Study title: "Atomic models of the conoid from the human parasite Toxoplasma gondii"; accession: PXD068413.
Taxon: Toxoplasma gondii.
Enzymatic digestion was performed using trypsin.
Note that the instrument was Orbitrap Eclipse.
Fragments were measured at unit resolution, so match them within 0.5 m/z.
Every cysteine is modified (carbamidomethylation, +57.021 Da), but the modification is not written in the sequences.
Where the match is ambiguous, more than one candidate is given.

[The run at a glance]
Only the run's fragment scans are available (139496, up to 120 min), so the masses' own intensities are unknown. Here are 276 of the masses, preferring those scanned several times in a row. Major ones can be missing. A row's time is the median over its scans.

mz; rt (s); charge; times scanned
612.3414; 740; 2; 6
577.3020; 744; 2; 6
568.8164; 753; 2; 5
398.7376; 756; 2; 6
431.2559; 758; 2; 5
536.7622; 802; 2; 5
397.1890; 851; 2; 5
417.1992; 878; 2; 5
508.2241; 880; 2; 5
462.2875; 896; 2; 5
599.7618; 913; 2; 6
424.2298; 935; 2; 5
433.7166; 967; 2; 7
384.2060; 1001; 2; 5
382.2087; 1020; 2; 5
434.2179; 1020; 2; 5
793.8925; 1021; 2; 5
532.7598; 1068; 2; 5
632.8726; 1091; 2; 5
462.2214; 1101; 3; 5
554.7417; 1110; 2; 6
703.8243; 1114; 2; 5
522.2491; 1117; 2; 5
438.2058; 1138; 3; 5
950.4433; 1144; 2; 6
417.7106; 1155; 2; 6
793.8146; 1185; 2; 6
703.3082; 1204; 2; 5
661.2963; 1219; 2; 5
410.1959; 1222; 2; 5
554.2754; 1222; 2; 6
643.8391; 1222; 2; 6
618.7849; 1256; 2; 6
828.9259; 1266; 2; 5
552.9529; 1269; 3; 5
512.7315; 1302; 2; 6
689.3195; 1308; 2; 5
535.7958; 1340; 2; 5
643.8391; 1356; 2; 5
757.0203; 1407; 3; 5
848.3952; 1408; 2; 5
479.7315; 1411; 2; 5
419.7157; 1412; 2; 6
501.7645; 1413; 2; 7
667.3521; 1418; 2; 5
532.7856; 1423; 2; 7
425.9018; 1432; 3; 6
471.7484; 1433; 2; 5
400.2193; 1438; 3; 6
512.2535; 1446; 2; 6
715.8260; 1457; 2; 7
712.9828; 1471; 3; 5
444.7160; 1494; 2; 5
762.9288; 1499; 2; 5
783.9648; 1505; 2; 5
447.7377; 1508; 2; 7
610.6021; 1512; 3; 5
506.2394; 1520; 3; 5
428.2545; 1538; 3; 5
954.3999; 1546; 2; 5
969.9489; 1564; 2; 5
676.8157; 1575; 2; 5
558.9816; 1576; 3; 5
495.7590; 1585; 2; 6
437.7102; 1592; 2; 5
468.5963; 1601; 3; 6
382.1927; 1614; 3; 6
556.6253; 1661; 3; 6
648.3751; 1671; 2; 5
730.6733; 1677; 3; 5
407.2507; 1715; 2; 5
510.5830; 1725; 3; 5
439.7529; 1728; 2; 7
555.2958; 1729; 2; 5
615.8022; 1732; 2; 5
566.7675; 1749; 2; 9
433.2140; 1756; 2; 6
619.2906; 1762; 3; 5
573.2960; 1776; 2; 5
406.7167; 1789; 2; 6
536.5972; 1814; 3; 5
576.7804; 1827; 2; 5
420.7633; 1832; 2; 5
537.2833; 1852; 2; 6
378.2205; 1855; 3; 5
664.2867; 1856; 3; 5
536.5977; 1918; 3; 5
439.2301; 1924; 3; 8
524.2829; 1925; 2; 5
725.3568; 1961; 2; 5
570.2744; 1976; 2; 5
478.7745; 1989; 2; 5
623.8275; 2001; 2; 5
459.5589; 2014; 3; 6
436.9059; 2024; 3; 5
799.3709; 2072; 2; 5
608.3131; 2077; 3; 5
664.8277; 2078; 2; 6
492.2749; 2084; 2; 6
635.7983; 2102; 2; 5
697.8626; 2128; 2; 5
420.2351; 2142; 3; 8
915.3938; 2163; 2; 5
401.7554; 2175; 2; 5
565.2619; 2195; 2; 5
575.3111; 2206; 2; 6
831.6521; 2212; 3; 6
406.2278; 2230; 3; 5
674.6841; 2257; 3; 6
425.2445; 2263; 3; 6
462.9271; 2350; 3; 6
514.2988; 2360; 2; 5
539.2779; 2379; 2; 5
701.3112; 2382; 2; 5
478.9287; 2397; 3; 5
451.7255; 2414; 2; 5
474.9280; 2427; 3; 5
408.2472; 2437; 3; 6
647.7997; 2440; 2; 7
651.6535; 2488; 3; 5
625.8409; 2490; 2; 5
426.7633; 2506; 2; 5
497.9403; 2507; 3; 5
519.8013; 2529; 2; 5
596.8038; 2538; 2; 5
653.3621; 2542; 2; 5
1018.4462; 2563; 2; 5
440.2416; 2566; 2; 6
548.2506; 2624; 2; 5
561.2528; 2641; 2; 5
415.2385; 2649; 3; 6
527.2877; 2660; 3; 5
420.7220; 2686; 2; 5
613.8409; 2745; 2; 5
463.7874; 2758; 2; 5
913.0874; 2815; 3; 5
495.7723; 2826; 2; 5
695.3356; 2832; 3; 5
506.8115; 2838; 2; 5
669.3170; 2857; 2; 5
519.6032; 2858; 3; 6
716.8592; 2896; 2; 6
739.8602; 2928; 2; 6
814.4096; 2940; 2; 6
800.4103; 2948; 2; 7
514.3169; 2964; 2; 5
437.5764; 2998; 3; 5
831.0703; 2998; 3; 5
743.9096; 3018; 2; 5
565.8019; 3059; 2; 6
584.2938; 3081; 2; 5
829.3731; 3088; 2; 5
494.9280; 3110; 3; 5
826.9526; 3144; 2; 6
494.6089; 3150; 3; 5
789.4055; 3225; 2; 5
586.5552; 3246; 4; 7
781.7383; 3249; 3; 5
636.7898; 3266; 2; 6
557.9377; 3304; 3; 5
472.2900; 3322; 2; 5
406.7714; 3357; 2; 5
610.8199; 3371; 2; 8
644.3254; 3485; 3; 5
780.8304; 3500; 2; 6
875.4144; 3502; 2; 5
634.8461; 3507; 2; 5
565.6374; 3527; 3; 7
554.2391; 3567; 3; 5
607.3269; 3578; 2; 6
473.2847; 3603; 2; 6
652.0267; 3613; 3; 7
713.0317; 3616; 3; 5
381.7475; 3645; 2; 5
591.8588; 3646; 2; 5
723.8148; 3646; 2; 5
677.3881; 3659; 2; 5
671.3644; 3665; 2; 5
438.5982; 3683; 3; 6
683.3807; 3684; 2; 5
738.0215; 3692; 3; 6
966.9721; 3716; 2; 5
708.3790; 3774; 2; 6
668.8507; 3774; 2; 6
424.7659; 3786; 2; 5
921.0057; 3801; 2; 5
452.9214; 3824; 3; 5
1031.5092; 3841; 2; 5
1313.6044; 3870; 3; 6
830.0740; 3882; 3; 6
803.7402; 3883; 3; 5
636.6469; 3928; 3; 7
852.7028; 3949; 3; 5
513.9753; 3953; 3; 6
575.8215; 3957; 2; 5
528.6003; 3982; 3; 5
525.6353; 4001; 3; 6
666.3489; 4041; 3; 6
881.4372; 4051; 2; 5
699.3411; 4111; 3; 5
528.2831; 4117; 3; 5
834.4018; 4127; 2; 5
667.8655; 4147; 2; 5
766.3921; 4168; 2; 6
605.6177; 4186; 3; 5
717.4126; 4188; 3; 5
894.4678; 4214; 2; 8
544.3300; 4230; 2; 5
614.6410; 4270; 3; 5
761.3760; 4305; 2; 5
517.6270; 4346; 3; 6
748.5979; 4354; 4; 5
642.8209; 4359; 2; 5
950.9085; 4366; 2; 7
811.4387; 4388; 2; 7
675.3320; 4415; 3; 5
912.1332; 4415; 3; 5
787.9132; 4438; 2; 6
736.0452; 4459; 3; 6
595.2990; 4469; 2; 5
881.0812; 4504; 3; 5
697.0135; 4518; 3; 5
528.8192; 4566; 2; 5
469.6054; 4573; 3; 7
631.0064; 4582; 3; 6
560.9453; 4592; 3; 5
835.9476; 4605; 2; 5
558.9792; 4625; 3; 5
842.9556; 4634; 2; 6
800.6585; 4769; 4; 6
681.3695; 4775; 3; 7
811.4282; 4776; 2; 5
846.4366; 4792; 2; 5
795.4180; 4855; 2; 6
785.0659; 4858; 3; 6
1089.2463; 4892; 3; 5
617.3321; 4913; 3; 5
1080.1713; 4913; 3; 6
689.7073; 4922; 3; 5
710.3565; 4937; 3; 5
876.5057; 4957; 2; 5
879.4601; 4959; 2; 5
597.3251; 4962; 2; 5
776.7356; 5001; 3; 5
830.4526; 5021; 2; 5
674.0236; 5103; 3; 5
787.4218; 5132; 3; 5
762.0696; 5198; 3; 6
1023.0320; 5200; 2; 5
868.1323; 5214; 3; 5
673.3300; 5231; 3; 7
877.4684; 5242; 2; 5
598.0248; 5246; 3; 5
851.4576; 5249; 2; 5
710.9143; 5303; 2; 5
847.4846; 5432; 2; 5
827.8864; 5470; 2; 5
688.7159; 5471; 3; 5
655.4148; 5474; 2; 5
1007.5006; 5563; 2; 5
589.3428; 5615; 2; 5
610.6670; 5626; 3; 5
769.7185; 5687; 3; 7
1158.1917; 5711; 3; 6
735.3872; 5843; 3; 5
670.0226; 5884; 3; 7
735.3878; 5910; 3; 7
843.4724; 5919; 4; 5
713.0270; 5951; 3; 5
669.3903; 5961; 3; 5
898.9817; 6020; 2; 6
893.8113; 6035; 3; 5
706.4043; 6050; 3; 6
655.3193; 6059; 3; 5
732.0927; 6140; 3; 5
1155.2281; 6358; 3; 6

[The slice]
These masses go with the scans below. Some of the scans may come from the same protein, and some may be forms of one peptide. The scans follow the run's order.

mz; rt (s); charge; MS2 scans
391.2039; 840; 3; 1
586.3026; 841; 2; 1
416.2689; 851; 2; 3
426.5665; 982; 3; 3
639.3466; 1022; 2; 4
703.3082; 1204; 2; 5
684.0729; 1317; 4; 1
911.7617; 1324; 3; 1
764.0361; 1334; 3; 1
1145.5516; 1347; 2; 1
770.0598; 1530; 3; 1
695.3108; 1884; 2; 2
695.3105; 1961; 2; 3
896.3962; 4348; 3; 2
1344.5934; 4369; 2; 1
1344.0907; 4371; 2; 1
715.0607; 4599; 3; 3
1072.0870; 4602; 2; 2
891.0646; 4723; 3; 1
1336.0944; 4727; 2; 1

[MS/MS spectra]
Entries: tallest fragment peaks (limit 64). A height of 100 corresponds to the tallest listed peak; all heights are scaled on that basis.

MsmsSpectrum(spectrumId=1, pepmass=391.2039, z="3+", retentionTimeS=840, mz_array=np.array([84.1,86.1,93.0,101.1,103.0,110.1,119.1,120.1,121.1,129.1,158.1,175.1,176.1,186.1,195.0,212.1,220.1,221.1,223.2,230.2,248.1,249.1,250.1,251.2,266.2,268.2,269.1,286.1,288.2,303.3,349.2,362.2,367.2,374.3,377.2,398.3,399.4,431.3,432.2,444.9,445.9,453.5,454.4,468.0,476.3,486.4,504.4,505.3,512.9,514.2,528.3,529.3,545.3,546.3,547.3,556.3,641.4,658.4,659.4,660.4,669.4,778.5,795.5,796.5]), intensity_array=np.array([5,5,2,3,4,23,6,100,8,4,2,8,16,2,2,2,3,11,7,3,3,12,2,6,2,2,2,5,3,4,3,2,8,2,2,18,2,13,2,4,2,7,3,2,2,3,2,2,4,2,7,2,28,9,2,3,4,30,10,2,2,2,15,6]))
Assignments:
m/z 175.1: y1 +R
m/z 303.3: y2 +Q
m/z 374.3: y3 +A
m/z 431.3: y4 +G
m/z 545.3: y5 +N
m/z 658.4: y6 +L
m/z 795.5: y7 +H
m/z 398.3: y7^2+
m/z 512.9: y9^2+ +TQ
m/z 249.1: b2 +FT
m/z 514.2: b4 +QH
m/z 158.1: y1-17
m/z 778.5: y7-17
m/z 221.1: a2
m/z 349.2: a3
m/z 86.1: Imm-L/I
m/z 110.1: Imm-H
m/z 120.1: Imm-F
m/z 432.2: y4 13C
m/z 546.3: y5 13C
m/z 659.4: y6 13C
m/z 796.5: y7 13C
Best candidate: FTQHLNGAQR
Conf.: 99%
Source protein: Uncharacterized protein (TGME49_320030, A0A125YRH1)

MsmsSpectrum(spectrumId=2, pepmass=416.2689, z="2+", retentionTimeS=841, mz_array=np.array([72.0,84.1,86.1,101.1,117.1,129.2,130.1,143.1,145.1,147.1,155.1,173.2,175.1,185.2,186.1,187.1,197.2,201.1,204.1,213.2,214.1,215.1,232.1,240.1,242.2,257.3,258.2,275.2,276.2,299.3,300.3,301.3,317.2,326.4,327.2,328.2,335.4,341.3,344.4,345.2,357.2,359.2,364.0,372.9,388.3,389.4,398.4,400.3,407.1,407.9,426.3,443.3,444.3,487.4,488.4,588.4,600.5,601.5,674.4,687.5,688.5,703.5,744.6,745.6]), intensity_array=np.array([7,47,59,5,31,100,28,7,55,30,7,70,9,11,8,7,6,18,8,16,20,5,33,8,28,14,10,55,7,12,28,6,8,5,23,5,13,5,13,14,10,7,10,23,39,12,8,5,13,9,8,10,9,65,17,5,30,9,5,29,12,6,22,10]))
Assignments:
m/z 147.1: y1 +K
m/z 275.2: y2 +K
m/z 388.3: y3 +I
m/z 487.4: y4 +V
m/z 600.5: y5 +L
m/z 687.5: y6 +S
m/z 344.4: y6^2+
m/z 744.6: y7 +G
m/z 372.9: y7^2+
m/z 145.1: b2 +SG
m/z 232.1: b3 +S
m/z 345.2: b4 +L
m/z 129.2: y1-18
m/z 257.3: y2-18
m/z 214.1: b3-18
m/z 327.2: b4-18
m/z 426.3: b5-18
m/z 117.1: a2
m/z 204.1: a3
m/z 317.2: a4
m/z 72.0: Imm-V
m/z 86.1: Imm-L/I
m/z 389.4: y3 13C
m/z 488.4: y4 13C
m/z 601.5: y5 13C
m/z 688.5: y6 13C
m/z 745.6: y7 13C
Best candidate: SGSLVIKK
Conf.: 99%
Source protein: Uncharacterized protein (TGME49_320030, A0A125YRH1)

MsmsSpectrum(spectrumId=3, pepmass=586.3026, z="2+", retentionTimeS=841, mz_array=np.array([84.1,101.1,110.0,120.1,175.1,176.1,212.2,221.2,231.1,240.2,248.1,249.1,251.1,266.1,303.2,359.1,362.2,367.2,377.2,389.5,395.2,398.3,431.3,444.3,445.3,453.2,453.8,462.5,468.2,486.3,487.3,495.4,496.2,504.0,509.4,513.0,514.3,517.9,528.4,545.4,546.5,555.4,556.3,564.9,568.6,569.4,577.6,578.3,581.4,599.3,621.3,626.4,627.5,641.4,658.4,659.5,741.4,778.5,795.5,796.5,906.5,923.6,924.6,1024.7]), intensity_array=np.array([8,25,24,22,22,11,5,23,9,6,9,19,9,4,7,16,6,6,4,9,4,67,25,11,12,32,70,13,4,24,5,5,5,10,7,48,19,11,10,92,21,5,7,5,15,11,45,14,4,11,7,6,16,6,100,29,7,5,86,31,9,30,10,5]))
Same neutral mass as scan 1, in a different charge state and at about the same time. The peaks in common include scan 1's y1, y2, y4, y5, y6, y7, y7^2+ and y9^2+.
Assignments:
m/z 175.1: y1 +R
m/z 303.2: y2 +Q
m/z 431.3: y4 +GA
m/z 545.4: y5 +N
m/z 658.4: y6 +L
m/z 795.5: y7 +H
m/z 398.3: y7^2+
m/z 923.6: y8 +Q
m/z 462.5: y8^2+
m/z 1024.7: y9 +T
m/z 513.0: y9^2+
m/z 249.1: b2 +FT
m/z 377.2: b3 +Q
m/z 514.3: b4 +H
m/z 627.5: b5 +L
m/z 741.4: b6 +N
m/z 528.4: y5-17
m/z 641.4: y6-17
m/z 778.5: y7-17
m/z 906.5: y8-17
m/z 504.0: y9-18^2+
m/z 231.1: b2-18
m/z 359.1: b3-18
m/z 221.2: a2
m/z 486.3: a4
m/z 577.6: parent-18^2+
m/z 110.0: Imm-H
m/z 546.5: y5 13C
m/z 659.5: y6 13C
m/z 796.5: y7 13C
m/z 924.6: y8 13C
Best candidate: FTQHLNGAQR
Conf.: 99%
Source protein: Uncharacterized protein (TGME49_320030, A0A125YRH1)

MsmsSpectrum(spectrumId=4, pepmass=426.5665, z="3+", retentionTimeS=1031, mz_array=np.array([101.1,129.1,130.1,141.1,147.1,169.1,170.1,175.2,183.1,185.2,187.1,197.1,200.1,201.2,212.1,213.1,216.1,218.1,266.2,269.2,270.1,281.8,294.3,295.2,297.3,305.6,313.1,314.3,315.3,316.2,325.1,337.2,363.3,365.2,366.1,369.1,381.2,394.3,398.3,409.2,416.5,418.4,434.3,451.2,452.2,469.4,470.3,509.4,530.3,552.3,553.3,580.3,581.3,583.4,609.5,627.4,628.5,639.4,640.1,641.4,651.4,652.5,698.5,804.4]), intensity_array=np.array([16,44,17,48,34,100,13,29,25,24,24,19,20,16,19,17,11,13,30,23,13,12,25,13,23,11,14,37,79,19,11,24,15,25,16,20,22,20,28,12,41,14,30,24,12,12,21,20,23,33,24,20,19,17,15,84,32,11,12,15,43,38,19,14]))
Assignments:
m/z 147.1: y1 +K
m/z 218.1: y2 +A
m/z 315.3: y3 +P
m/z 530.3: y5 +NT
m/z 627.4: y6 +P
m/z 314.3: y6^2+
m/z 698.5: y7 +A
m/z 169.1: b2 +AP
m/z 266.2: b3 +P
m/z 365.2: b4 +V
m/z 580.3: b6 +SQ
m/z 651.4: b7 +A
m/z 129.1: y1-18
m/z 398.3: y4-18
m/z 281.8: b6-18^2+
m/z 141.1: a2
m/z 337.2: a4
m/z 628.5: y6 13C
Best candidate: APPVSQAPNTPAK
Conf.: 98%
Source protein: Uncharacterized protein (TGME49_320030, A0A125YRH1)

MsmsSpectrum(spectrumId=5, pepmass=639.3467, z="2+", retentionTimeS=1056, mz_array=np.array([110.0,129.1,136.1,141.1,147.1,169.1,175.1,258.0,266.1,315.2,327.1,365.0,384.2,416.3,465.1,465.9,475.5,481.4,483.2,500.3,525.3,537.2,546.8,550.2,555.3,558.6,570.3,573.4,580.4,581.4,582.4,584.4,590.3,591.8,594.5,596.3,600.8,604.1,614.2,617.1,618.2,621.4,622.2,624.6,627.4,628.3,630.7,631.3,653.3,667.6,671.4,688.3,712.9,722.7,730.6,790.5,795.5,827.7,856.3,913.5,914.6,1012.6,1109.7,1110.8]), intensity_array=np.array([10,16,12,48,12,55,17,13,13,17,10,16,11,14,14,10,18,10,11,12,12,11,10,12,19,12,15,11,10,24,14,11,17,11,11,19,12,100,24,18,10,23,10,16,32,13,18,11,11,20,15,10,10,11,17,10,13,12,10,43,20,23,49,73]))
Same neutral mass as scan 4, at another charge and at about the same time. Shared peaks include scan 4's b2, b3, b6, y1, y3 and y6.
Assignments:
m/z 147.1: y1 +K
m/z 315.2: y3 +PA
m/z 416.3: y4 +T
m/z 627.4: y6 +PN
m/z 913.5: y9 +SQA
m/z 1012.6: y10 +V
m/z 1109.7: y11 +P
m/z 555.3: y11^2+
m/z 604.1: y12^2+ +P
m/z 169.1: b2 +AP
m/z 266.1: b3 +P
m/z 580.4: b6 +VSQ
m/z 129.1: y1-18
m/z 141.1: a2
m/z 630.7: parent-18^2+
m/z 628.3: y6 13C
m/z 914.6: y9 13C
Best candidate: APPVSQAPNTPAK
Conf.: 99%
Source protein: Uncharacterized protein (TGME49_320030, A0A125YRH1)

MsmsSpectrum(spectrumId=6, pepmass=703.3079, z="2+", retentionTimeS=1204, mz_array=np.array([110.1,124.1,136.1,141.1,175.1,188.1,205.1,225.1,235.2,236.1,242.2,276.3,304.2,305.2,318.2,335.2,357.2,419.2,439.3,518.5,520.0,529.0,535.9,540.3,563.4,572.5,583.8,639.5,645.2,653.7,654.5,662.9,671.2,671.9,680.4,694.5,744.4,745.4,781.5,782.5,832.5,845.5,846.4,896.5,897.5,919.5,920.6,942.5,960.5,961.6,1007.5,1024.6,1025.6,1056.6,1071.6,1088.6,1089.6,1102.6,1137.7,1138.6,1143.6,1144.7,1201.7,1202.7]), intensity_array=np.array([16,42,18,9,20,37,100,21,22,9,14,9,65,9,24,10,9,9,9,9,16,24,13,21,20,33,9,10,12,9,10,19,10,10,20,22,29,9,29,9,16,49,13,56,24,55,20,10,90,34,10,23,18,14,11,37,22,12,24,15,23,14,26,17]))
Assignments:
m/z 175.1: y1 +R
m/z 276.3: y2 +T
m/z 439.3: y3 +Y
m/z 540.3: y4 +T
m/z 744.4: y6 +GM[Oxidation]
m/z 845.5: y7 +T
m/z 960.5: y8 +D
m/z 1088.6: y9 +Q
m/z 1201.7: y10 +L
m/z 205.1: b2 +GM[Oxidation]
m/z 318.2: b3 +L
m/z 942.5: y8-18
m/z 1071.6: y9-17
m/z 694.5: parent-18^2+
m/z 136.1: Imm-Y
m/z 745.4: y6 13C
m/z 846.4: y7 13C
m/z 961.6: y8 13C
m/z 1089.6: y9 13C
m/z 1202.7: y10 13C
Best candidate: GM[Oxidation]LQDTGM[Oxidation]TYTR
Conf.: 99%
Source protein: Uncharacterized protein (TGME49_320030, A0A125YRH1)

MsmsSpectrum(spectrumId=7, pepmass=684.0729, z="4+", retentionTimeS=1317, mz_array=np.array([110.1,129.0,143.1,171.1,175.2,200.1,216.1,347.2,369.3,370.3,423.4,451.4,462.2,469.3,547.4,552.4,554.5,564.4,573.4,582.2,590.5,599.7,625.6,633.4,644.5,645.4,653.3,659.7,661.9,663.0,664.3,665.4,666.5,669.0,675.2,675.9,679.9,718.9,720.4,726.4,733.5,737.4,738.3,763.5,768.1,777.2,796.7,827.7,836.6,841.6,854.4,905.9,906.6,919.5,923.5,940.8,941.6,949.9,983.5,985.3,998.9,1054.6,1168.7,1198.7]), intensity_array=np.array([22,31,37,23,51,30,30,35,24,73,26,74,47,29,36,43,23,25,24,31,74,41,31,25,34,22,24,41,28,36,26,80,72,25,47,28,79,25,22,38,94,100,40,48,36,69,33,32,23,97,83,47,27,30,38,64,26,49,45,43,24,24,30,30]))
Assignments:
m/z 175.2: y1 +R
m/z 347.2: y3 +GD
m/z 462.2: y4 +D
m/z 590.5: y5 +K
m/z 737.4: y6 +F
m/z 369.3: y6^2+
m/z 836.6: y7 +V
m/z 923.5: y8 +S
m/z 625.6: b12^2+
m/z 669.0: b13^2+ +S
m/z 733.5: b14^2+ +E
m/z 777.2: b15^2+ +S
m/z 841.6: b16^2+ +E
m/z 905.9: b17^2+ +E
m/z 949.9: b18^2+ +S
m/z 633.4: b18^3+
m/z 998.9: b19^2+ +V
m/z 796.7: b22^3+ +FKD
m/z 720.4: y6-17
m/z 679.9: parent-18^4+
m/z 738.3: y6 13C
Best candidate: RRPAPPPSESSSSESEESVFKDGDR
Conf.: 99%
Source protein: Uncharacterized protein (TGME49_320030, A0A125YRH1)

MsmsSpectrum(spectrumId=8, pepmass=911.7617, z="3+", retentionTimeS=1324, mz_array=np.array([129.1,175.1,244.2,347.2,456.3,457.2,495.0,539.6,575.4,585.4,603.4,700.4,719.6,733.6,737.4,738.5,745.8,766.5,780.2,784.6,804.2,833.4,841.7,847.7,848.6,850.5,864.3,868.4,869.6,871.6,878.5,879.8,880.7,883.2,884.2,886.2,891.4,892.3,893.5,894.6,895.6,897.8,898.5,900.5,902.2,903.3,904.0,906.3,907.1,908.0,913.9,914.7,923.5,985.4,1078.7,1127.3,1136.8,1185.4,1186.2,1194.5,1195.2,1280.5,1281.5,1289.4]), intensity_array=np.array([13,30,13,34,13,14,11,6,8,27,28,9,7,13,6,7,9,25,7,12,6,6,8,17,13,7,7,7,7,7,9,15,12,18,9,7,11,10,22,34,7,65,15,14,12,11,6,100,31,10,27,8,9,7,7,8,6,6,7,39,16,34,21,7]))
Same neutral mass as scan 7, in a different charge state and at about the same time. Recurring here: that scan's b14^2+, y1, y3, y6 and y8.
Assignments:
m/z 175.1: y1 +R
m/z 347.2: y3 +GD
m/z 737.4: y6 +FKD
m/z 923.5: y8 +SV
m/z 1078.7: y20^2+
m/z 1289.4: y24^2+
m/z 495.0: b9^2+
m/z 733.6: b14^2+
m/z 1136.8: b21^2+
m/z 1194.5: b22^2+ +D
m/z 1280.5: b24^2+ +GD
m/z 864.3: y16-18^2+
m/z 129.1: a1
Best candidate: RRPAPPPSESSSSESEESVFKDGDR
Conf.: 90%
Source protein: Uncharacterized protein (TGME49_320030, A0A125YRH1)

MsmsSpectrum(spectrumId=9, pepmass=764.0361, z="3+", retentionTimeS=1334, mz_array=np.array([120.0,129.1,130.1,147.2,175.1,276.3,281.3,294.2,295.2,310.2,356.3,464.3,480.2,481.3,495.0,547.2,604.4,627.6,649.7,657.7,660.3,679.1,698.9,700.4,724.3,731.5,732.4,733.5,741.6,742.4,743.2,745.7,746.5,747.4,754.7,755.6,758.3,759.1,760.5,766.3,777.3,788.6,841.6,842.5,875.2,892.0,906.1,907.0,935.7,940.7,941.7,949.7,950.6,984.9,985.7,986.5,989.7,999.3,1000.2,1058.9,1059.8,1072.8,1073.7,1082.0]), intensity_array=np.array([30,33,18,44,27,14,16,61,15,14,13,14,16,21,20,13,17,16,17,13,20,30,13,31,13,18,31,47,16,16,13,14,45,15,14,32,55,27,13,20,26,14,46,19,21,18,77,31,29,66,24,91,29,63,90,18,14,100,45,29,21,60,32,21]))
Against scan 7, this peptide measures about 443.18 Da lighter. Shared peaks include that scan's b14^2+, b15^2+, b16^2+, b17^2+, b18^2+ and b19^2+. Moved by the same mass: scan 7's y5 to 147.2 (y1 here), y6 to 294.2 (y2 here), y8 to 480.2 (y4 here).
Assignments:
m/z 147.2: y1 +K
m/z 294.2: y2 +F
m/z 480.2: y4 +SV
m/z 989.7: y19^2+
m/z 481.3: b4
m/z 495.0: b9^2+
m/z 733.5: b14^2+
m/z 777.3: b15^2+ +S
m/z 841.6: b16^2+ +E
m/z 906.1: b17^2+ +E
m/z 949.7: b18^2+ +S
m/z 999.3: b19^2+ +V
m/z 1072.8: b20^2+ +F
m/z 464.3: b4-17
m/z 129.1: a1 or y1-18
m/z 940.7: b18-18^2+ or y18^2+
m/z 758.3: parent-18^3+
m/z 120.0: Imm-F
Best candidate: RRPAPPPSESSSSESEESVFK
Conf.: 99%
Source protein: Uncharacterized protein (TGME49_320030, A0A125YRH1)

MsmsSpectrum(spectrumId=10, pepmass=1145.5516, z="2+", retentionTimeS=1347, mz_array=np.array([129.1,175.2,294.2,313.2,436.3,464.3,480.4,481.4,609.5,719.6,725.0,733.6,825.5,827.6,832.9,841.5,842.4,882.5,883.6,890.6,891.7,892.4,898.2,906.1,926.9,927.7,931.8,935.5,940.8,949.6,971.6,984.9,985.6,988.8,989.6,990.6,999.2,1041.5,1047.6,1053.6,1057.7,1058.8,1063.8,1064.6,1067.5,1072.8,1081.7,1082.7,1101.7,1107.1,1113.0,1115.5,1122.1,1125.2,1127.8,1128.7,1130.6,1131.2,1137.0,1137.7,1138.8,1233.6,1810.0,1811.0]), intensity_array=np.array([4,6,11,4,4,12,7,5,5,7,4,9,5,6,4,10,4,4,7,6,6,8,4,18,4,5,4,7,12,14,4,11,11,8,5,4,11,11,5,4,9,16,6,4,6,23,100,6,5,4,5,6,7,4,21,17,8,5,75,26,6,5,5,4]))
Same neutral mass as scan 9, at another charge and at about the same time. Shared peaks include that scan's b14^2+, b18^2+, b19^2+, b20^2+, y2 and y4.
Assignments:
m/z 294.2: y2 +FK
m/z 480.4: y4 +SV
m/z 609.5: y5 +E
m/z 825.5: y7 +SE
m/z 1041.5: y9 +SE
m/z 1810.0: y17
m/z 313.2: b2 +RR
m/z 988.8: b9
m/z 733.6: b14^2+
m/z 949.6: b18^2+
m/z 999.2: b19^2+ +V
m/z 1072.8: b20^2+ +F
m/z 464.3: b4-17
m/z 841.5: b8-18
m/z 971.6: b9-17
m/z 1057.7: b10-18
m/z 1047.6: a10
m/z 940.8: b18-18^2+ or y18^2+
m/z 1058.8: y20-18^2+ or b10-17
m/z 1137.0: parent-18^2+
m/z 842.4: b8-18 13C
Best candidate: RRPAPPPSESSSSESEESVFK
Conf.: 99%
Source protein: Uncharacterized protein (TGME49_320030, A0A125YRH1)

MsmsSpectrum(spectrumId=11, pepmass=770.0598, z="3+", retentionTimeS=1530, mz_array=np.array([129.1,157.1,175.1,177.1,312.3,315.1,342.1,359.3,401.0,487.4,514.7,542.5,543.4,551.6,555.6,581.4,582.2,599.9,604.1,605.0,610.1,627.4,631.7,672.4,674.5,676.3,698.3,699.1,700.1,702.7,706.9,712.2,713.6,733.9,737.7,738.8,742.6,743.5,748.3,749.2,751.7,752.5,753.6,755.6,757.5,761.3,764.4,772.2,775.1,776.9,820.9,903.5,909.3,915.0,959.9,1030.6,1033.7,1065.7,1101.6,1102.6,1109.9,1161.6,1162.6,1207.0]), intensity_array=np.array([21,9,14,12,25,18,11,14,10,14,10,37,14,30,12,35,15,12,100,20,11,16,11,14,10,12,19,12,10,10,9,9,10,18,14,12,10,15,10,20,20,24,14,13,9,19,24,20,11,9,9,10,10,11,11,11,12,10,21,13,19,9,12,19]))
Assignments:
m/z 315.1: y3 +PAK
m/z 627.4: y6 +PNT
m/z 1109.9: y11
m/z 555.6: y11^2+
m/z 604.1: y12^2+ +P
m/z 1030.6: b9
m/z 1101.6: b10 +A
m/z 551.6: b10^2+
m/z 599.9: b11^2+ +P
m/z 129.1: y1-18
m/z 542.5: b10-18^2+
m/z 698.3: y7 or b13^2+
m/z 1102.6: b10 13C
Best candidate: DGDREEVTKAPPVSQAPNTPAK via the M+1 peak
Conf.: 80%
Source protein: Uncharacterized protein (TGME49_320030, A0A125YRH1), if the peptide is right

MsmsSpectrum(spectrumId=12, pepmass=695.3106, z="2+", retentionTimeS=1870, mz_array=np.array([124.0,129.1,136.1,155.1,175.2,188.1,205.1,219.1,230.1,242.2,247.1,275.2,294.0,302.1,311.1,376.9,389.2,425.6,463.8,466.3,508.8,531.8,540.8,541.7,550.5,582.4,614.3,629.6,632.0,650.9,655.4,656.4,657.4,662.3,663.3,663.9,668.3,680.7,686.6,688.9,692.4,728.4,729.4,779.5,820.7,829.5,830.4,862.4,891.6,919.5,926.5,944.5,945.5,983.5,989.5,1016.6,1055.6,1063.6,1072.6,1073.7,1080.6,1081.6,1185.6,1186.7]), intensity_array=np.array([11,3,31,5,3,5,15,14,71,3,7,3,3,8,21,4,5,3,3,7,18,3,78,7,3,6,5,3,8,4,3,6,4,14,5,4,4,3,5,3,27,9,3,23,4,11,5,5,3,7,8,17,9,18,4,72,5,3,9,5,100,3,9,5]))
Against scan 6, the neutral mass is about 15.99 Da lighter. Recurring here: scan 6's b2 and y1. Shifted by that mass: scan 6's y6 to 728.4, y7 to 829.5, y8 to 944.5, y9 to 1072.6, y10 to 1185.6.
Assignments:
m/z 175.2: y1 +R
m/z 728.4: y6
m/z 829.5: y7 +T
m/z 944.5: y8 +D
m/z 1072.6: y9 +Q
m/z 1185.6: y10 +L
m/z 205.1: b2 +GM[Oxidation]
m/z 662.3: b6
m/z 926.5: y8-18
m/z 136.1: Imm-Y
m/z 663.3: b6 13C
m/z 729.4: y6 13C
m/z 830.4: y7 13C
m/z 945.5: y8 13C
m/z 1073.7: y9 13C
m/z 1186.7: y10 13C
Best candidate: GM[Oxidation]LQDTGMTYTR
Conf.: 99%
Source protein: Uncharacterized protein (TGME49_320030, A0A125YRH1)

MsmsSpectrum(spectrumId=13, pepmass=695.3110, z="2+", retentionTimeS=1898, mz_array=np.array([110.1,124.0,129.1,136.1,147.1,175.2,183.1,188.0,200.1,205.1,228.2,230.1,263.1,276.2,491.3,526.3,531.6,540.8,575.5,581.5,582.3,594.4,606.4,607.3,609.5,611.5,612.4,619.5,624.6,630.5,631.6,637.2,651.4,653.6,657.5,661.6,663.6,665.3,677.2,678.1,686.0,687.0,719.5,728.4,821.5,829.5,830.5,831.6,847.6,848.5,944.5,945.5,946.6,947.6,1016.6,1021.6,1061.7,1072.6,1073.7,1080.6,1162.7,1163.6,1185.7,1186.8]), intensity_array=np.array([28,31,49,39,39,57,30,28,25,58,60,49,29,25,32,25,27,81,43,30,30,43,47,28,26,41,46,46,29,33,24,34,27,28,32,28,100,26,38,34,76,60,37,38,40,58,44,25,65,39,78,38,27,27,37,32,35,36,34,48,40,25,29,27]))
The same precursor as scan 12 and at about the same time. The peaks in common include that scan's b2, y1, y6, y7, y8, y9 and y10.
Assignments:
m/z 175.2: y1 +R
m/z 276.2: y2 +T
m/z 728.4: y6
m/z 829.5: y7 +T
m/z 944.5: y8 +D
m/z 1072.6: y9 +Q
m/z 1185.7: y10 +L
m/z 205.1: b2 +GM[Oxidation]
m/z 719.5: b7
m/z 686.0: parent-18^2+
m/z 136.1: Imm-Y
m/z 945.5: y8 13C
m/z 1186.8: y10 13C
Best candidate: GM[Oxidation]LQDTGMTYTR
Conf.: 99%
Source protein: Uncharacterized protein (TGME49_320030, A0A125YRH1)

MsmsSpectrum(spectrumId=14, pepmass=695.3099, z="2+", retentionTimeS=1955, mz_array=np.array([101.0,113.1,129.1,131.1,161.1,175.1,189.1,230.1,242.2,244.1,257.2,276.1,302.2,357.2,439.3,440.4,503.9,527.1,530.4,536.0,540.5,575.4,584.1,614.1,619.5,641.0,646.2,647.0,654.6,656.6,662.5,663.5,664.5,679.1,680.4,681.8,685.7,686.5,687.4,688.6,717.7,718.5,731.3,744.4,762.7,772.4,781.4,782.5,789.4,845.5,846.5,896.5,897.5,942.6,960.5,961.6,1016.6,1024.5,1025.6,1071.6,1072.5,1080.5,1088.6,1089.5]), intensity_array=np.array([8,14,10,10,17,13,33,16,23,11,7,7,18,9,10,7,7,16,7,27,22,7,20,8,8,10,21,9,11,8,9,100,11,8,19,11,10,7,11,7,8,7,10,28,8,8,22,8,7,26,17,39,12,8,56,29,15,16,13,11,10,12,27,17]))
Compared with scan 6, this peptide measures about 16.00 Da lighter. The peaks in common include scan 6's y1, y2, y3, y4, y6, y7, y8 and y9. Shifted by that mass: that scan's b2 to 189.1, b3 to 302.2.
Assignments:
m/z 175.1: y1 +R
m/z 276.1: y2 +T
m/z 439.3: y3 +Y
m/z 540.5: y4 +T
m/z 687.4: y5 +M[Oxidation]
m/z 744.4: y6 +G
m/z 845.5: y7 +T
m/z 960.5: y8 +D
m/z 1088.6: y9 +Q
m/z 189.1: b2 +GM
m/z 302.2: b3 +L
m/z 646.2: b6 +QDT
m/z 942.6: y8-18
m/z 161.1: a2
m/z 846.5: y7 13C
m/z 961.6: y8 13C
m/z 1089.5: y9 13C
Best candidate: GMLQDTGM[Oxidation]TYTR
Conf.: 99%
Source protein: Uncharacterized protein (TGME49_320030, A0A125YRH1)

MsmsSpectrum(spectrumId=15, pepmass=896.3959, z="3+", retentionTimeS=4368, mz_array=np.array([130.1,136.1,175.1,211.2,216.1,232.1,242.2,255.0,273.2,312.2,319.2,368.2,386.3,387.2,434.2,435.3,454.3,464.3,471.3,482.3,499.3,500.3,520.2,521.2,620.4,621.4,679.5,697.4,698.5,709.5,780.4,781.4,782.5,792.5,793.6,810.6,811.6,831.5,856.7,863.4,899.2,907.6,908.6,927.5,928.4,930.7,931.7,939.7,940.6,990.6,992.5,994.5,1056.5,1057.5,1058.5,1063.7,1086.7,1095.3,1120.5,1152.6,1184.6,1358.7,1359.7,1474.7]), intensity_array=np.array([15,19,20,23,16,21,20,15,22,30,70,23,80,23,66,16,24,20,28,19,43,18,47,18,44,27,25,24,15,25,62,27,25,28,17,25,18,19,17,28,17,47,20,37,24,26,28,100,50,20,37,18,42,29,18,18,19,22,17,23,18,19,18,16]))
Assignments:
m/z 175.1: y1 +R
m/z 232.1: y2 +G
m/z 319.2: y3 +S
m/z 434.2: y4 +D
m/z 620.4: y5 +W
m/z 780.4: y6 +C
m/z 927.5: y7 +M[Oxidation]
m/z 464.3: y7^2+
m/z 1056.5: y8 +E
m/z 1184.6: y9 +Q
m/z 1358.7: y11 +SS
m/z 939.7: y16^2+
m/z 1095.3: y19^2+ +PLT
m/z 386.3: b4
m/z 499.3: b5 +L
m/z 709.5: b7 +PL
m/z 810.6: b8 +T
m/z 907.6: b9 +P
m/z 994.5: b10 +S
m/z 368.2: b4-18
m/z 482.3: b5-17
m/z 792.5: b8-18
m/z 471.3: a5
m/z 136.1: Imm-Y
m/z 387.2: b4 13C
m/z 435.3: y4 13C
m/z 500.3: b5 13C
m/z 781.4: y6 13C
m/z 793.6: b8-18 13C
m/z 908.6: b9 13C
m/z 928.4: y7 13C
m/z 1057.5: y8 13C
m/z 1359.7: y11 13C
Best candidate: IGSQLPLTPSGYDSSQEM[Oxidation]CWDSGR
Conf.: 99%
Source protein: Uncharacterized protein (TGME49_320030, A0A125YRH1)

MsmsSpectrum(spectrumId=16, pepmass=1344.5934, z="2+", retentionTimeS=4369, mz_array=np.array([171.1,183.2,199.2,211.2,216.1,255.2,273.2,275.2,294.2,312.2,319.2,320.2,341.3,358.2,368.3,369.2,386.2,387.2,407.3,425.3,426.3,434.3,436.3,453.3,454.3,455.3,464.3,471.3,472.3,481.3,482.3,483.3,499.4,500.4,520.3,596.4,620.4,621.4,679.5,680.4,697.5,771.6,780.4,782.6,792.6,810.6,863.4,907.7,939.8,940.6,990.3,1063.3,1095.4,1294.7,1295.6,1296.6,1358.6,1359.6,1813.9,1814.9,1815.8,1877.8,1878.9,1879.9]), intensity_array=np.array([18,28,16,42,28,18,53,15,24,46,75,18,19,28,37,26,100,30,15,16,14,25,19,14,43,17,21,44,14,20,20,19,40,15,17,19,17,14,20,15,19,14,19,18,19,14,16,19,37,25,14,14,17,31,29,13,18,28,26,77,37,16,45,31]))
Assignments:
m/z 319.2: y3 +SGR
m/z 434.3: y4 +D
m/z 620.4: y5 +W
m/z 780.4: y6 +C
m/z 1358.6: y11
m/z 1877.8: y16
m/z 939.8: y16^2+
m/z 990.3: y17^2+ +T
m/z 171.1: b2 +IG
m/z 386.2: b4 +SQ
m/z 499.4: b5 +L
m/z 596.4: b6 +P
m/z 810.6: b8 +LT
m/z 907.7: b9 +P
m/z 368.3: b4-18
m/z 481.3: b5-18
m/z 482.3: b5-17
m/z 792.6: b8-18
m/z 358.2: a4
m/z 471.3: a5
m/z 782.6: a8
m/z 387.2: b4 13C
m/z 500.4: b5 13C
Best candidate: IGSQLPLTPSGYDSSQEM[Oxidation]CWDSGR via the M+1 peak
Conf.: 95%
Source protein: Uncharacterized protein (TGME49_320030, A0A125YRH1)

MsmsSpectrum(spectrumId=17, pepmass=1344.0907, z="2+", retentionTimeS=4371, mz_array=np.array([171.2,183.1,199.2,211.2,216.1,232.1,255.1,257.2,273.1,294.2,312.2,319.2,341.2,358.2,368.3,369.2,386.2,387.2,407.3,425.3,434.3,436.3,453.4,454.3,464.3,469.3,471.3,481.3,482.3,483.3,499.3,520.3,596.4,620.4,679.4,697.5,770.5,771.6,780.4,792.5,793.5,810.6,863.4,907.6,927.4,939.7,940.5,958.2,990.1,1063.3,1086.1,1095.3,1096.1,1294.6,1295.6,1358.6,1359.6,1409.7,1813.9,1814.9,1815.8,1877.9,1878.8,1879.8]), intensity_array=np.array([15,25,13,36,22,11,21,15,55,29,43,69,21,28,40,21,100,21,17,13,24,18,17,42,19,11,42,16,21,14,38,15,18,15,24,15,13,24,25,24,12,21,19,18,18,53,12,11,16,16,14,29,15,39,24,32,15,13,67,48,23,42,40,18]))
Same neutral mass as scan 15, in a different charge state and at about the same time. The peaks in common include scan 15's y3, y4, y5, y6, y7, y11, y16^2+ and y19^2+.
Assignments:
m/z 232.1: y2 +GR
m/z 319.2: y3 +S
m/z 434.3: y4 +D
m/z 620.4: y5 +W
m/z 780.4: y6 +C
m/z 927.4: y7 +M[Oxidation]
m/z 1358.6: y11
m/z 1877.9: y16
m/z 939.7: y16^2+
m/z 990.1: y17^2+ +T
m/z 1095.3: y19^2+ +PL
m/z 171.2: b2 +IG
m/z 386.2: b4 +SQ
m/z 499.3: b5 +L
m/z 596.4: b6 +P
m/z 810.6: b8 +LT
m/z 907.6: b9 +P
m/z 1086.1: y19-18^2+
m/z 368.3: b4-18
m/z 481.3: b5-18
m/z 482.3: b5-17
m/z 792.5: b8-18
m/z 358.2: a4
m/z 471.3: a5
m/z 387.2: b4 13C
m/z 1359.6: y11 13C
m/z 1878.8: y16 13C
Best candidate: IGSQLPLTPSGYDSSQEM[Oxidation]CWDSGR
Conf.: 99%
Source protein: Uncharacterized protein (TGME49_320030, A0A125YRH1)

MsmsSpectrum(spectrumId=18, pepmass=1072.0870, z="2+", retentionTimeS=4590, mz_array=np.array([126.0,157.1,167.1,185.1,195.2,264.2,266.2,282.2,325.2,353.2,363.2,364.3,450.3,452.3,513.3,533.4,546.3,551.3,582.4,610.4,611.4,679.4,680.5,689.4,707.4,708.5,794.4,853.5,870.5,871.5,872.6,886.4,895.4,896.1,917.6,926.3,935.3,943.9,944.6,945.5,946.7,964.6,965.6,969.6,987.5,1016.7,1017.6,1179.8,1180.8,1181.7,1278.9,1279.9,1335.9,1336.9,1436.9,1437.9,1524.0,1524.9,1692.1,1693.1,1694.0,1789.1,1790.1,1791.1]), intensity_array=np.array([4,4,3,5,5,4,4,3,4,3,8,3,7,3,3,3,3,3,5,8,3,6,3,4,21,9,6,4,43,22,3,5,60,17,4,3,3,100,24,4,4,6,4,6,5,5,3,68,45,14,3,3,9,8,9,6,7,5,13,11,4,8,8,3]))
Assignments:
m/z 546.3: y4
m/z 870.5: y7 +PVQ
m/z 969.6: y8 +V
m/z 1179.8: y10 +PL
m/z 1278.9: y11 +V
m/z 1335.9: y12 +G
m/z 1436.9: y13 +T
m/z 1524.0: y14 +S
m/z 1692.1: y16 +PA
m/z 1789.1: y17 +P
m/z 895.4: y17^2+
m/z 943.9: y18^2+ +P
m/z 452.3: b5
m/z 707.4: b8 +PAS
m/z 964.6: b11 +TGV
m/z 853.5: y7-17
m/z 689.4: b8-18
m/z 679.4: a8
m/z 708.5: b8 13C
m/z 871.5: y7 13C
m/z 965.6: b11 13C
m/z 1180.8: y10 13C
m/z 1336.9: y12 13C
m/z 1437.9: y13 13C
m/z 1524.9: y14 13C
m/z 1693.1: y16 13C
m/z 1790.1: y17 13C
Best candidate: AVSPPPASTGVPLVPVQGQWR
Conf.: 99%
Source protein: Uncharacterized protein (TGME49_320030, A0A125YRH1)

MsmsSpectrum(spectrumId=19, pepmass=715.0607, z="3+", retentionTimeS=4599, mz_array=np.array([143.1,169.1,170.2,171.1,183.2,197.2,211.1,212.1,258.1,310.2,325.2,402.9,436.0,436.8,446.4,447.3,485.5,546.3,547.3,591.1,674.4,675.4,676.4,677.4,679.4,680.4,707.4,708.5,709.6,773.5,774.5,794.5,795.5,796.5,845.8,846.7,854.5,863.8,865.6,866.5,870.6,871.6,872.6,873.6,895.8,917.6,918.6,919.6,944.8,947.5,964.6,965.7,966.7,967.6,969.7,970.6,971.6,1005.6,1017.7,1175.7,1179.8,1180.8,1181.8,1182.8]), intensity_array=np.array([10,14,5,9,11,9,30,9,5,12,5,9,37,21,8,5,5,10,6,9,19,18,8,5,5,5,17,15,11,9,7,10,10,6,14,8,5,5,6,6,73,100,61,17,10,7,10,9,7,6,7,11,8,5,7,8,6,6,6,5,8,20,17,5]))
Same neutral mass as scan 18, in a different charge state and at about the same time. The peaks in common include scan 18's b8, b11, y4, y7, y8 and y10.
Assignments:
m/z 546.3: y4
m/z 674.4: y5 +Q
m/z 773.5: y6 +V
m/z 870.6: y7 +P
m/z 436.0: y7^2+
m/z 969.7: y8 +V
m/z 485.5: y8^2+
m/z 1179.8: y10 +PL
m/z 171.1: b2 +AV
m/z 258.1: b3 +S
m/z 707.4: b8
m/z 865.6: b10 +TG
m/z 964.6: b11 +V
m/z 143.1: a2
m/z 679.4: a8
Best candidate: AVSPPPASTGVPLVPVQGQWR
Conf.: 99%
Source protein: Uncharacterized protein (TGME49_320030, A0A125YRH1)

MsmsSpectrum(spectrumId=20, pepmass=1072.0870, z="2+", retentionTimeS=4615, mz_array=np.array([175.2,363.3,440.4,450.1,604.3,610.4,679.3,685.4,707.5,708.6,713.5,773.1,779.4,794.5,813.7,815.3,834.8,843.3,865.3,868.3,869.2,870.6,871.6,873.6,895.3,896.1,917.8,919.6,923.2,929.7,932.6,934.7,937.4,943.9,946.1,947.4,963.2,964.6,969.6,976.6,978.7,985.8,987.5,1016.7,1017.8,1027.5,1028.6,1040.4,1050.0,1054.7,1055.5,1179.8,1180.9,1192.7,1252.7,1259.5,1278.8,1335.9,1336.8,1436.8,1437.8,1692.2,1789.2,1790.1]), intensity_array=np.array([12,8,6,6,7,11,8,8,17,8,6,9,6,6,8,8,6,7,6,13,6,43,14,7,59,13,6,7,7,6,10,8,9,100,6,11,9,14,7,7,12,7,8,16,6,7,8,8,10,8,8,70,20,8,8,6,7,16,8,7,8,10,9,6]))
Same precursor as scan 18 and at about the same time. The peaks in common include that scan's y10, y11, y12, y13, y16, y17, y17^2+ and y18^2+.
Assignments:
m/z 175.2: y1 +R
m/z 870.6: y7
m/z 969.6: y8 +V
m/z 1179.8: y10 +PL
m/z 1278.8: y11 +V
m/z 1335.9: y12 +G
m/z 1436.8: y13 +T
m/z 1692.2: y16 +PAS
m/z 1789.2: y17 +P
m/z 895.3: y17^2+
m/z 943.9: y18^2+ +P
m/z 707.5: b8
m/z 964.6: b11 +TGV
m/z 934.7: y18-18^2+
m/z 679.3: a8
m/z 708.6: b8 13C
m/z 871.6: y7 13C
m/z 1180.9: y10 13C
m/z 1336.8: y12 13C
m/z 1790.1: y17 13C
Best candidate: AVSPPPASTGVPLVPVQGQWR
Conf.: 99%
Source protein: Uncharacterized protein (TGME49_320030, A0A125YRH1)

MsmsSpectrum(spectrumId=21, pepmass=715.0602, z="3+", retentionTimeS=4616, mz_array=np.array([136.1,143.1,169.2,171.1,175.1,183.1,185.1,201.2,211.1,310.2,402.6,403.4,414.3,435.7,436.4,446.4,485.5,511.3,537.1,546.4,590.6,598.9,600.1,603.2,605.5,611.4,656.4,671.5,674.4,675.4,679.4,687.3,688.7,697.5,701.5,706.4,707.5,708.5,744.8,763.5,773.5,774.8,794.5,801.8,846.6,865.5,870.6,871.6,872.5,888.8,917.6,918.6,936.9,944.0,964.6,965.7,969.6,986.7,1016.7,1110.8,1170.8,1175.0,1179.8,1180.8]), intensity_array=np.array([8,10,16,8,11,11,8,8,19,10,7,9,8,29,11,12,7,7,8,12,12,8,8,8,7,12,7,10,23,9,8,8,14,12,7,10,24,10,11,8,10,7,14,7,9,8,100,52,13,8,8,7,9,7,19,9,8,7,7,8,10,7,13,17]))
Same neutral mass as scan 18, at another charge and at about the same time. The peaks in common include that scan's b8, b11, y4, y7, y8 and y10.
Assignments:
m/z 175.1: y1 +R
m/z 546.4: y4 +GQW
m/z 674.4: y5 +Q
m/z 773.5: y6 +V
m/z 870.6: y7 +P
m/z 435.7: y7^2+
m/z 969.6: y8 +V
m/z 485.5: y8^2+
m/z 1179.8: y10 +PL
m/z 590.6: y10^2+
m/z 846.6: y16^2+
m/z 171.1: b2 +AV
m/z 707.5: b8
m/z 865.5: b10 +TG
m/z 964.6: b11 +V
m/z 656.4: y5-18
m/z 143.1: a2
m/z 679.4: a8
m/z 675.4: y5 13C
m/z 708.5: b8 13C
m/z 871.6: y7 13C
m/z 965.7: b11 13C
Best candidate: AVSPPPASTGVPLVPVQGQWR
Conf.: 99%
Source protein: Uncharacterized protein (TGME49_320030, A0A125YRH1)

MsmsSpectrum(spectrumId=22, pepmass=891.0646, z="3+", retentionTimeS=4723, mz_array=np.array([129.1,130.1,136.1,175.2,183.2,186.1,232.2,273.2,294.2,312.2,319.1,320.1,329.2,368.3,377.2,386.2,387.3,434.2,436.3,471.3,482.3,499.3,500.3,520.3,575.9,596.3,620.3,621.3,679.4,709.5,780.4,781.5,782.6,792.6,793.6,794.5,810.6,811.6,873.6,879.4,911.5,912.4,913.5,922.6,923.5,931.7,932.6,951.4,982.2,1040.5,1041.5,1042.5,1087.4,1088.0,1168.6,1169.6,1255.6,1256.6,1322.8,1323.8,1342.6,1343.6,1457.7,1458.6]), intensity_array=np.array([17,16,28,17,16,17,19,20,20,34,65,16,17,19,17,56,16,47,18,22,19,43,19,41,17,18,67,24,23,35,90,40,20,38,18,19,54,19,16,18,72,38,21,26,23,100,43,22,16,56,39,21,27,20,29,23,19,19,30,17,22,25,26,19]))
Relative to scan 15, the neutral mass is about 15.99 Da lighter. Shared peaks include that scan's b7, b8, y1, y2, y3, y4, y5 and y6. Shifted by that mass, divided by the ion's charge: that scan's y7 to 911.5, y8 to 1040.5, y9 to 1168.6, y11 to 1342.6, y16^2+ to 931.7.
Assignments:
m/z 175.2: y1 +R
m/z 232.2: y2 +G
m/z 319.1: y3 +S
m/z 434.2: y4 +D
m/z 620.3: y5 +W
m/z 780.4: y6 +C
m/z 911.5: y7 +M
m/z 1040.5: y8 +E
m/z 1168.6: y9 +Q
m/z 1255.6: y10 +S
m/z 1342.6: y11 +S
m/z 1457.7: y12 +D
m/z 931.7: y16^2+
m/z 982.2: y17^2+ +T
m/z 1087.4: y19^2+ +PL
m/z 386.2: b4
m/z 499.3: b5 +L
m/z 596.3: b6 +P
m/z 709.5: b7 +L
m/z 810.6: b8 +T
m/z 922.6: y16-18^2+
m/z 368.3: b4-18
m/z 482.3: b5-17
m/z 792.6: b8-18
m/z 471.3: a5
m/z 136.1: Imm-Y
m/z 387.3: b4 13C
m/z 500.3: b5 13C
m/z 621.3: y5 13C
m/z 781.5: y6 13C
m/z 793.6: b8-18 13C
m/z 811.6: b8 13C
m/z 912.4: y7 13C
m/z 1041.5: y8 13C
m/z 1169.6: y9 13C
m/z 1458.6: y12 13C
Best candidate: IGSQLPLTPSGYDSSQEMCWDSGR
Conf.: 99%
Source protein: Uncharacterized protein (TGME49_320030, A0A125YRH1)

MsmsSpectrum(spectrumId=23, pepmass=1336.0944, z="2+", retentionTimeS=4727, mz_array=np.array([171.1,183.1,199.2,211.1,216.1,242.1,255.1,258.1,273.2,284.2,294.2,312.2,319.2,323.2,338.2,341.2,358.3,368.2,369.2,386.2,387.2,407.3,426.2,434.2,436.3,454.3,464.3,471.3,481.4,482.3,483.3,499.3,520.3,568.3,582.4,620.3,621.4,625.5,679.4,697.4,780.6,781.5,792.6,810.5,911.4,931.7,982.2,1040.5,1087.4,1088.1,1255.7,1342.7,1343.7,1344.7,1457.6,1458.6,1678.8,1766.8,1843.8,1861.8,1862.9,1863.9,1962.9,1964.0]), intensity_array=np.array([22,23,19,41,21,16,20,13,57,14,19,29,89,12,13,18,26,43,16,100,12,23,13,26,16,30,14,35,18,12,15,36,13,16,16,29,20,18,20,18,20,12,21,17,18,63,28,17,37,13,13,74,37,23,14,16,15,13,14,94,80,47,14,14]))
Same neutral mass as scan 22, at another charge and at about the same time. The peaks in common include scan 22's y7, y8, y10, y11, y12, y16^2+, y17^2+ and y19^2+.
Assignments:
m/z 319.2: y3 +SGR
m/z 434.2: y4 +D
m/z 620.3: y5 +W
m/z 911.4: y7 +MC
m/z 1040.5: y8 +E
m/z 1255.7: y10 +SQ
m/z 1342.7: y11 +S
m/z 1457.6: y12 +D
m/z 1861.8: y16
m/z 931.7: y16^2+
m/z 1962.9: y17 +T
m/z 982.2: y17^2+
m/z 1087.4: y19^2+ +PL
m/z 171.1: b2 +IG
m/z 258.1: b3 +S
m/z 386.2: b4 +Q
m/z 499.3: b5 +L
m/z 810.5: b8 +PLT
m/z 1843.8: y16-18
m/z 368.2: b4-18
m/z 481.4: b5-18
m/z 792.6: b8-18
m/z 358.3: a4
m/z 471.3: a5
m/z 568.3: a6
m/z 387.2: b4 13C
m/z 1343.7: y11 13C
m/z 1458.6: y12 13C
m/z 1862.9: y16 13C
m/z 1964.0: y17 13C
Best candidate: IGSQLPLTPSGYDSSQEMCWDSGR
Conf.: 99%
Source protein: Uncharacterized protein (TGME49_320030, A0A125YRH1)

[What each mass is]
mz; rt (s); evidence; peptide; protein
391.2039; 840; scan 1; FTQHLNGAQR; Uncharacterized protein (A0A125YRH1)
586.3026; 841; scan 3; FTQHLNGAQR; Uncharacterized protein (A0A125YRH1)
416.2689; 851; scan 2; SGSLVIKK; Uncharacterized protein (A0A125YRH1)
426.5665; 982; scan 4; APPVSQAPNTPAK; Uncharacterized protein (A0A125YRH1)
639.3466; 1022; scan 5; APPVSQAPNTPAK; Uncharacterized protein (A0A125YRH1)
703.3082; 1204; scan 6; GM[Oxidation]LQDTGM[Oxidation]TYTR; Uncharacterized protein (A0A125YRH1)
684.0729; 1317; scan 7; RRPAPPPSESSSSESEESVFKDGDR; Uncharacterized protein (A0A125YRH1)
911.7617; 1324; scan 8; RRPAPPPSESSSSESEESVFKDGDR; Uncharacterized protein (A0A125YRH1)
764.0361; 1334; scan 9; RRPAPPPSESSSSESEESVFK; Uncharacterized protein (A0A125YRH1)
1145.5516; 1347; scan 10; RRPAPPPSESSSSESEESVFK; Uncharacterized protein (A0A125YRH1)
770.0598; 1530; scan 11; DGDREEVTKAPPVSQAPNTPAK via the M+1 peak (uncertain); Uncharacterized protein (A0A125YRH1), if the peptide is right
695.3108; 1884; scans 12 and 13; GM[Oxidation]LQDTGMTYTR; Uncharacterized protein (A0A125YRH1)
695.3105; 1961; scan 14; GMLQDTGM[Oxidation]TYTR; Uncharacterized protein (A0A125YRH1)
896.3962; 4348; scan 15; IGSQLPLTPSGYDSSQEM[Oxidation]CWDSGR; Uncharacterized protein (A0A125YRH1)
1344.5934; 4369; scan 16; IGSQLPLTPSGYDSSQEM[Oxidation]CWDSGR via the M+1 peak; Uncharacterized protein (A0A125YRH1)
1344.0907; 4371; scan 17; IGSQLPLTPSGYDSSQEM[Oxidation]CWDSGR; Uncharacterized protein (A0A125YRH1)
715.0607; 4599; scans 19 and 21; AVSPPPASTGVPLVPVQGQWR; Uncharacterized protein (A0A125YRH1)
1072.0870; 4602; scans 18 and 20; AVSPPPASTGVPLVPVQGQWR; Uncharacterized protein (A0A125YRH1)
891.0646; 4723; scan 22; IGSQLPLTPSGYDSSQEMCWDSGR; Uncharacterized protein (A0A125YRH1)
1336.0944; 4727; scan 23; IGSQLPLTPSGYDSSQEMCWDSGR; Uncharacterized protein (A0A125YRH1)

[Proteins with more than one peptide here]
- Scans 1, 2, 3, 4, 5, 6, 7, 8, 9, 10, 12, 13, 14, 15, 16, 17, 18, 19, 20, 21, 22 and 23: 8 peptides of Uncharacterized protein (TGME49_320030, A0A125YRH1). These scans cover residues 213-224, 247-254, 258-282, 288-321 and 388-421 of its 752 residues. Scan 11 may belong here too.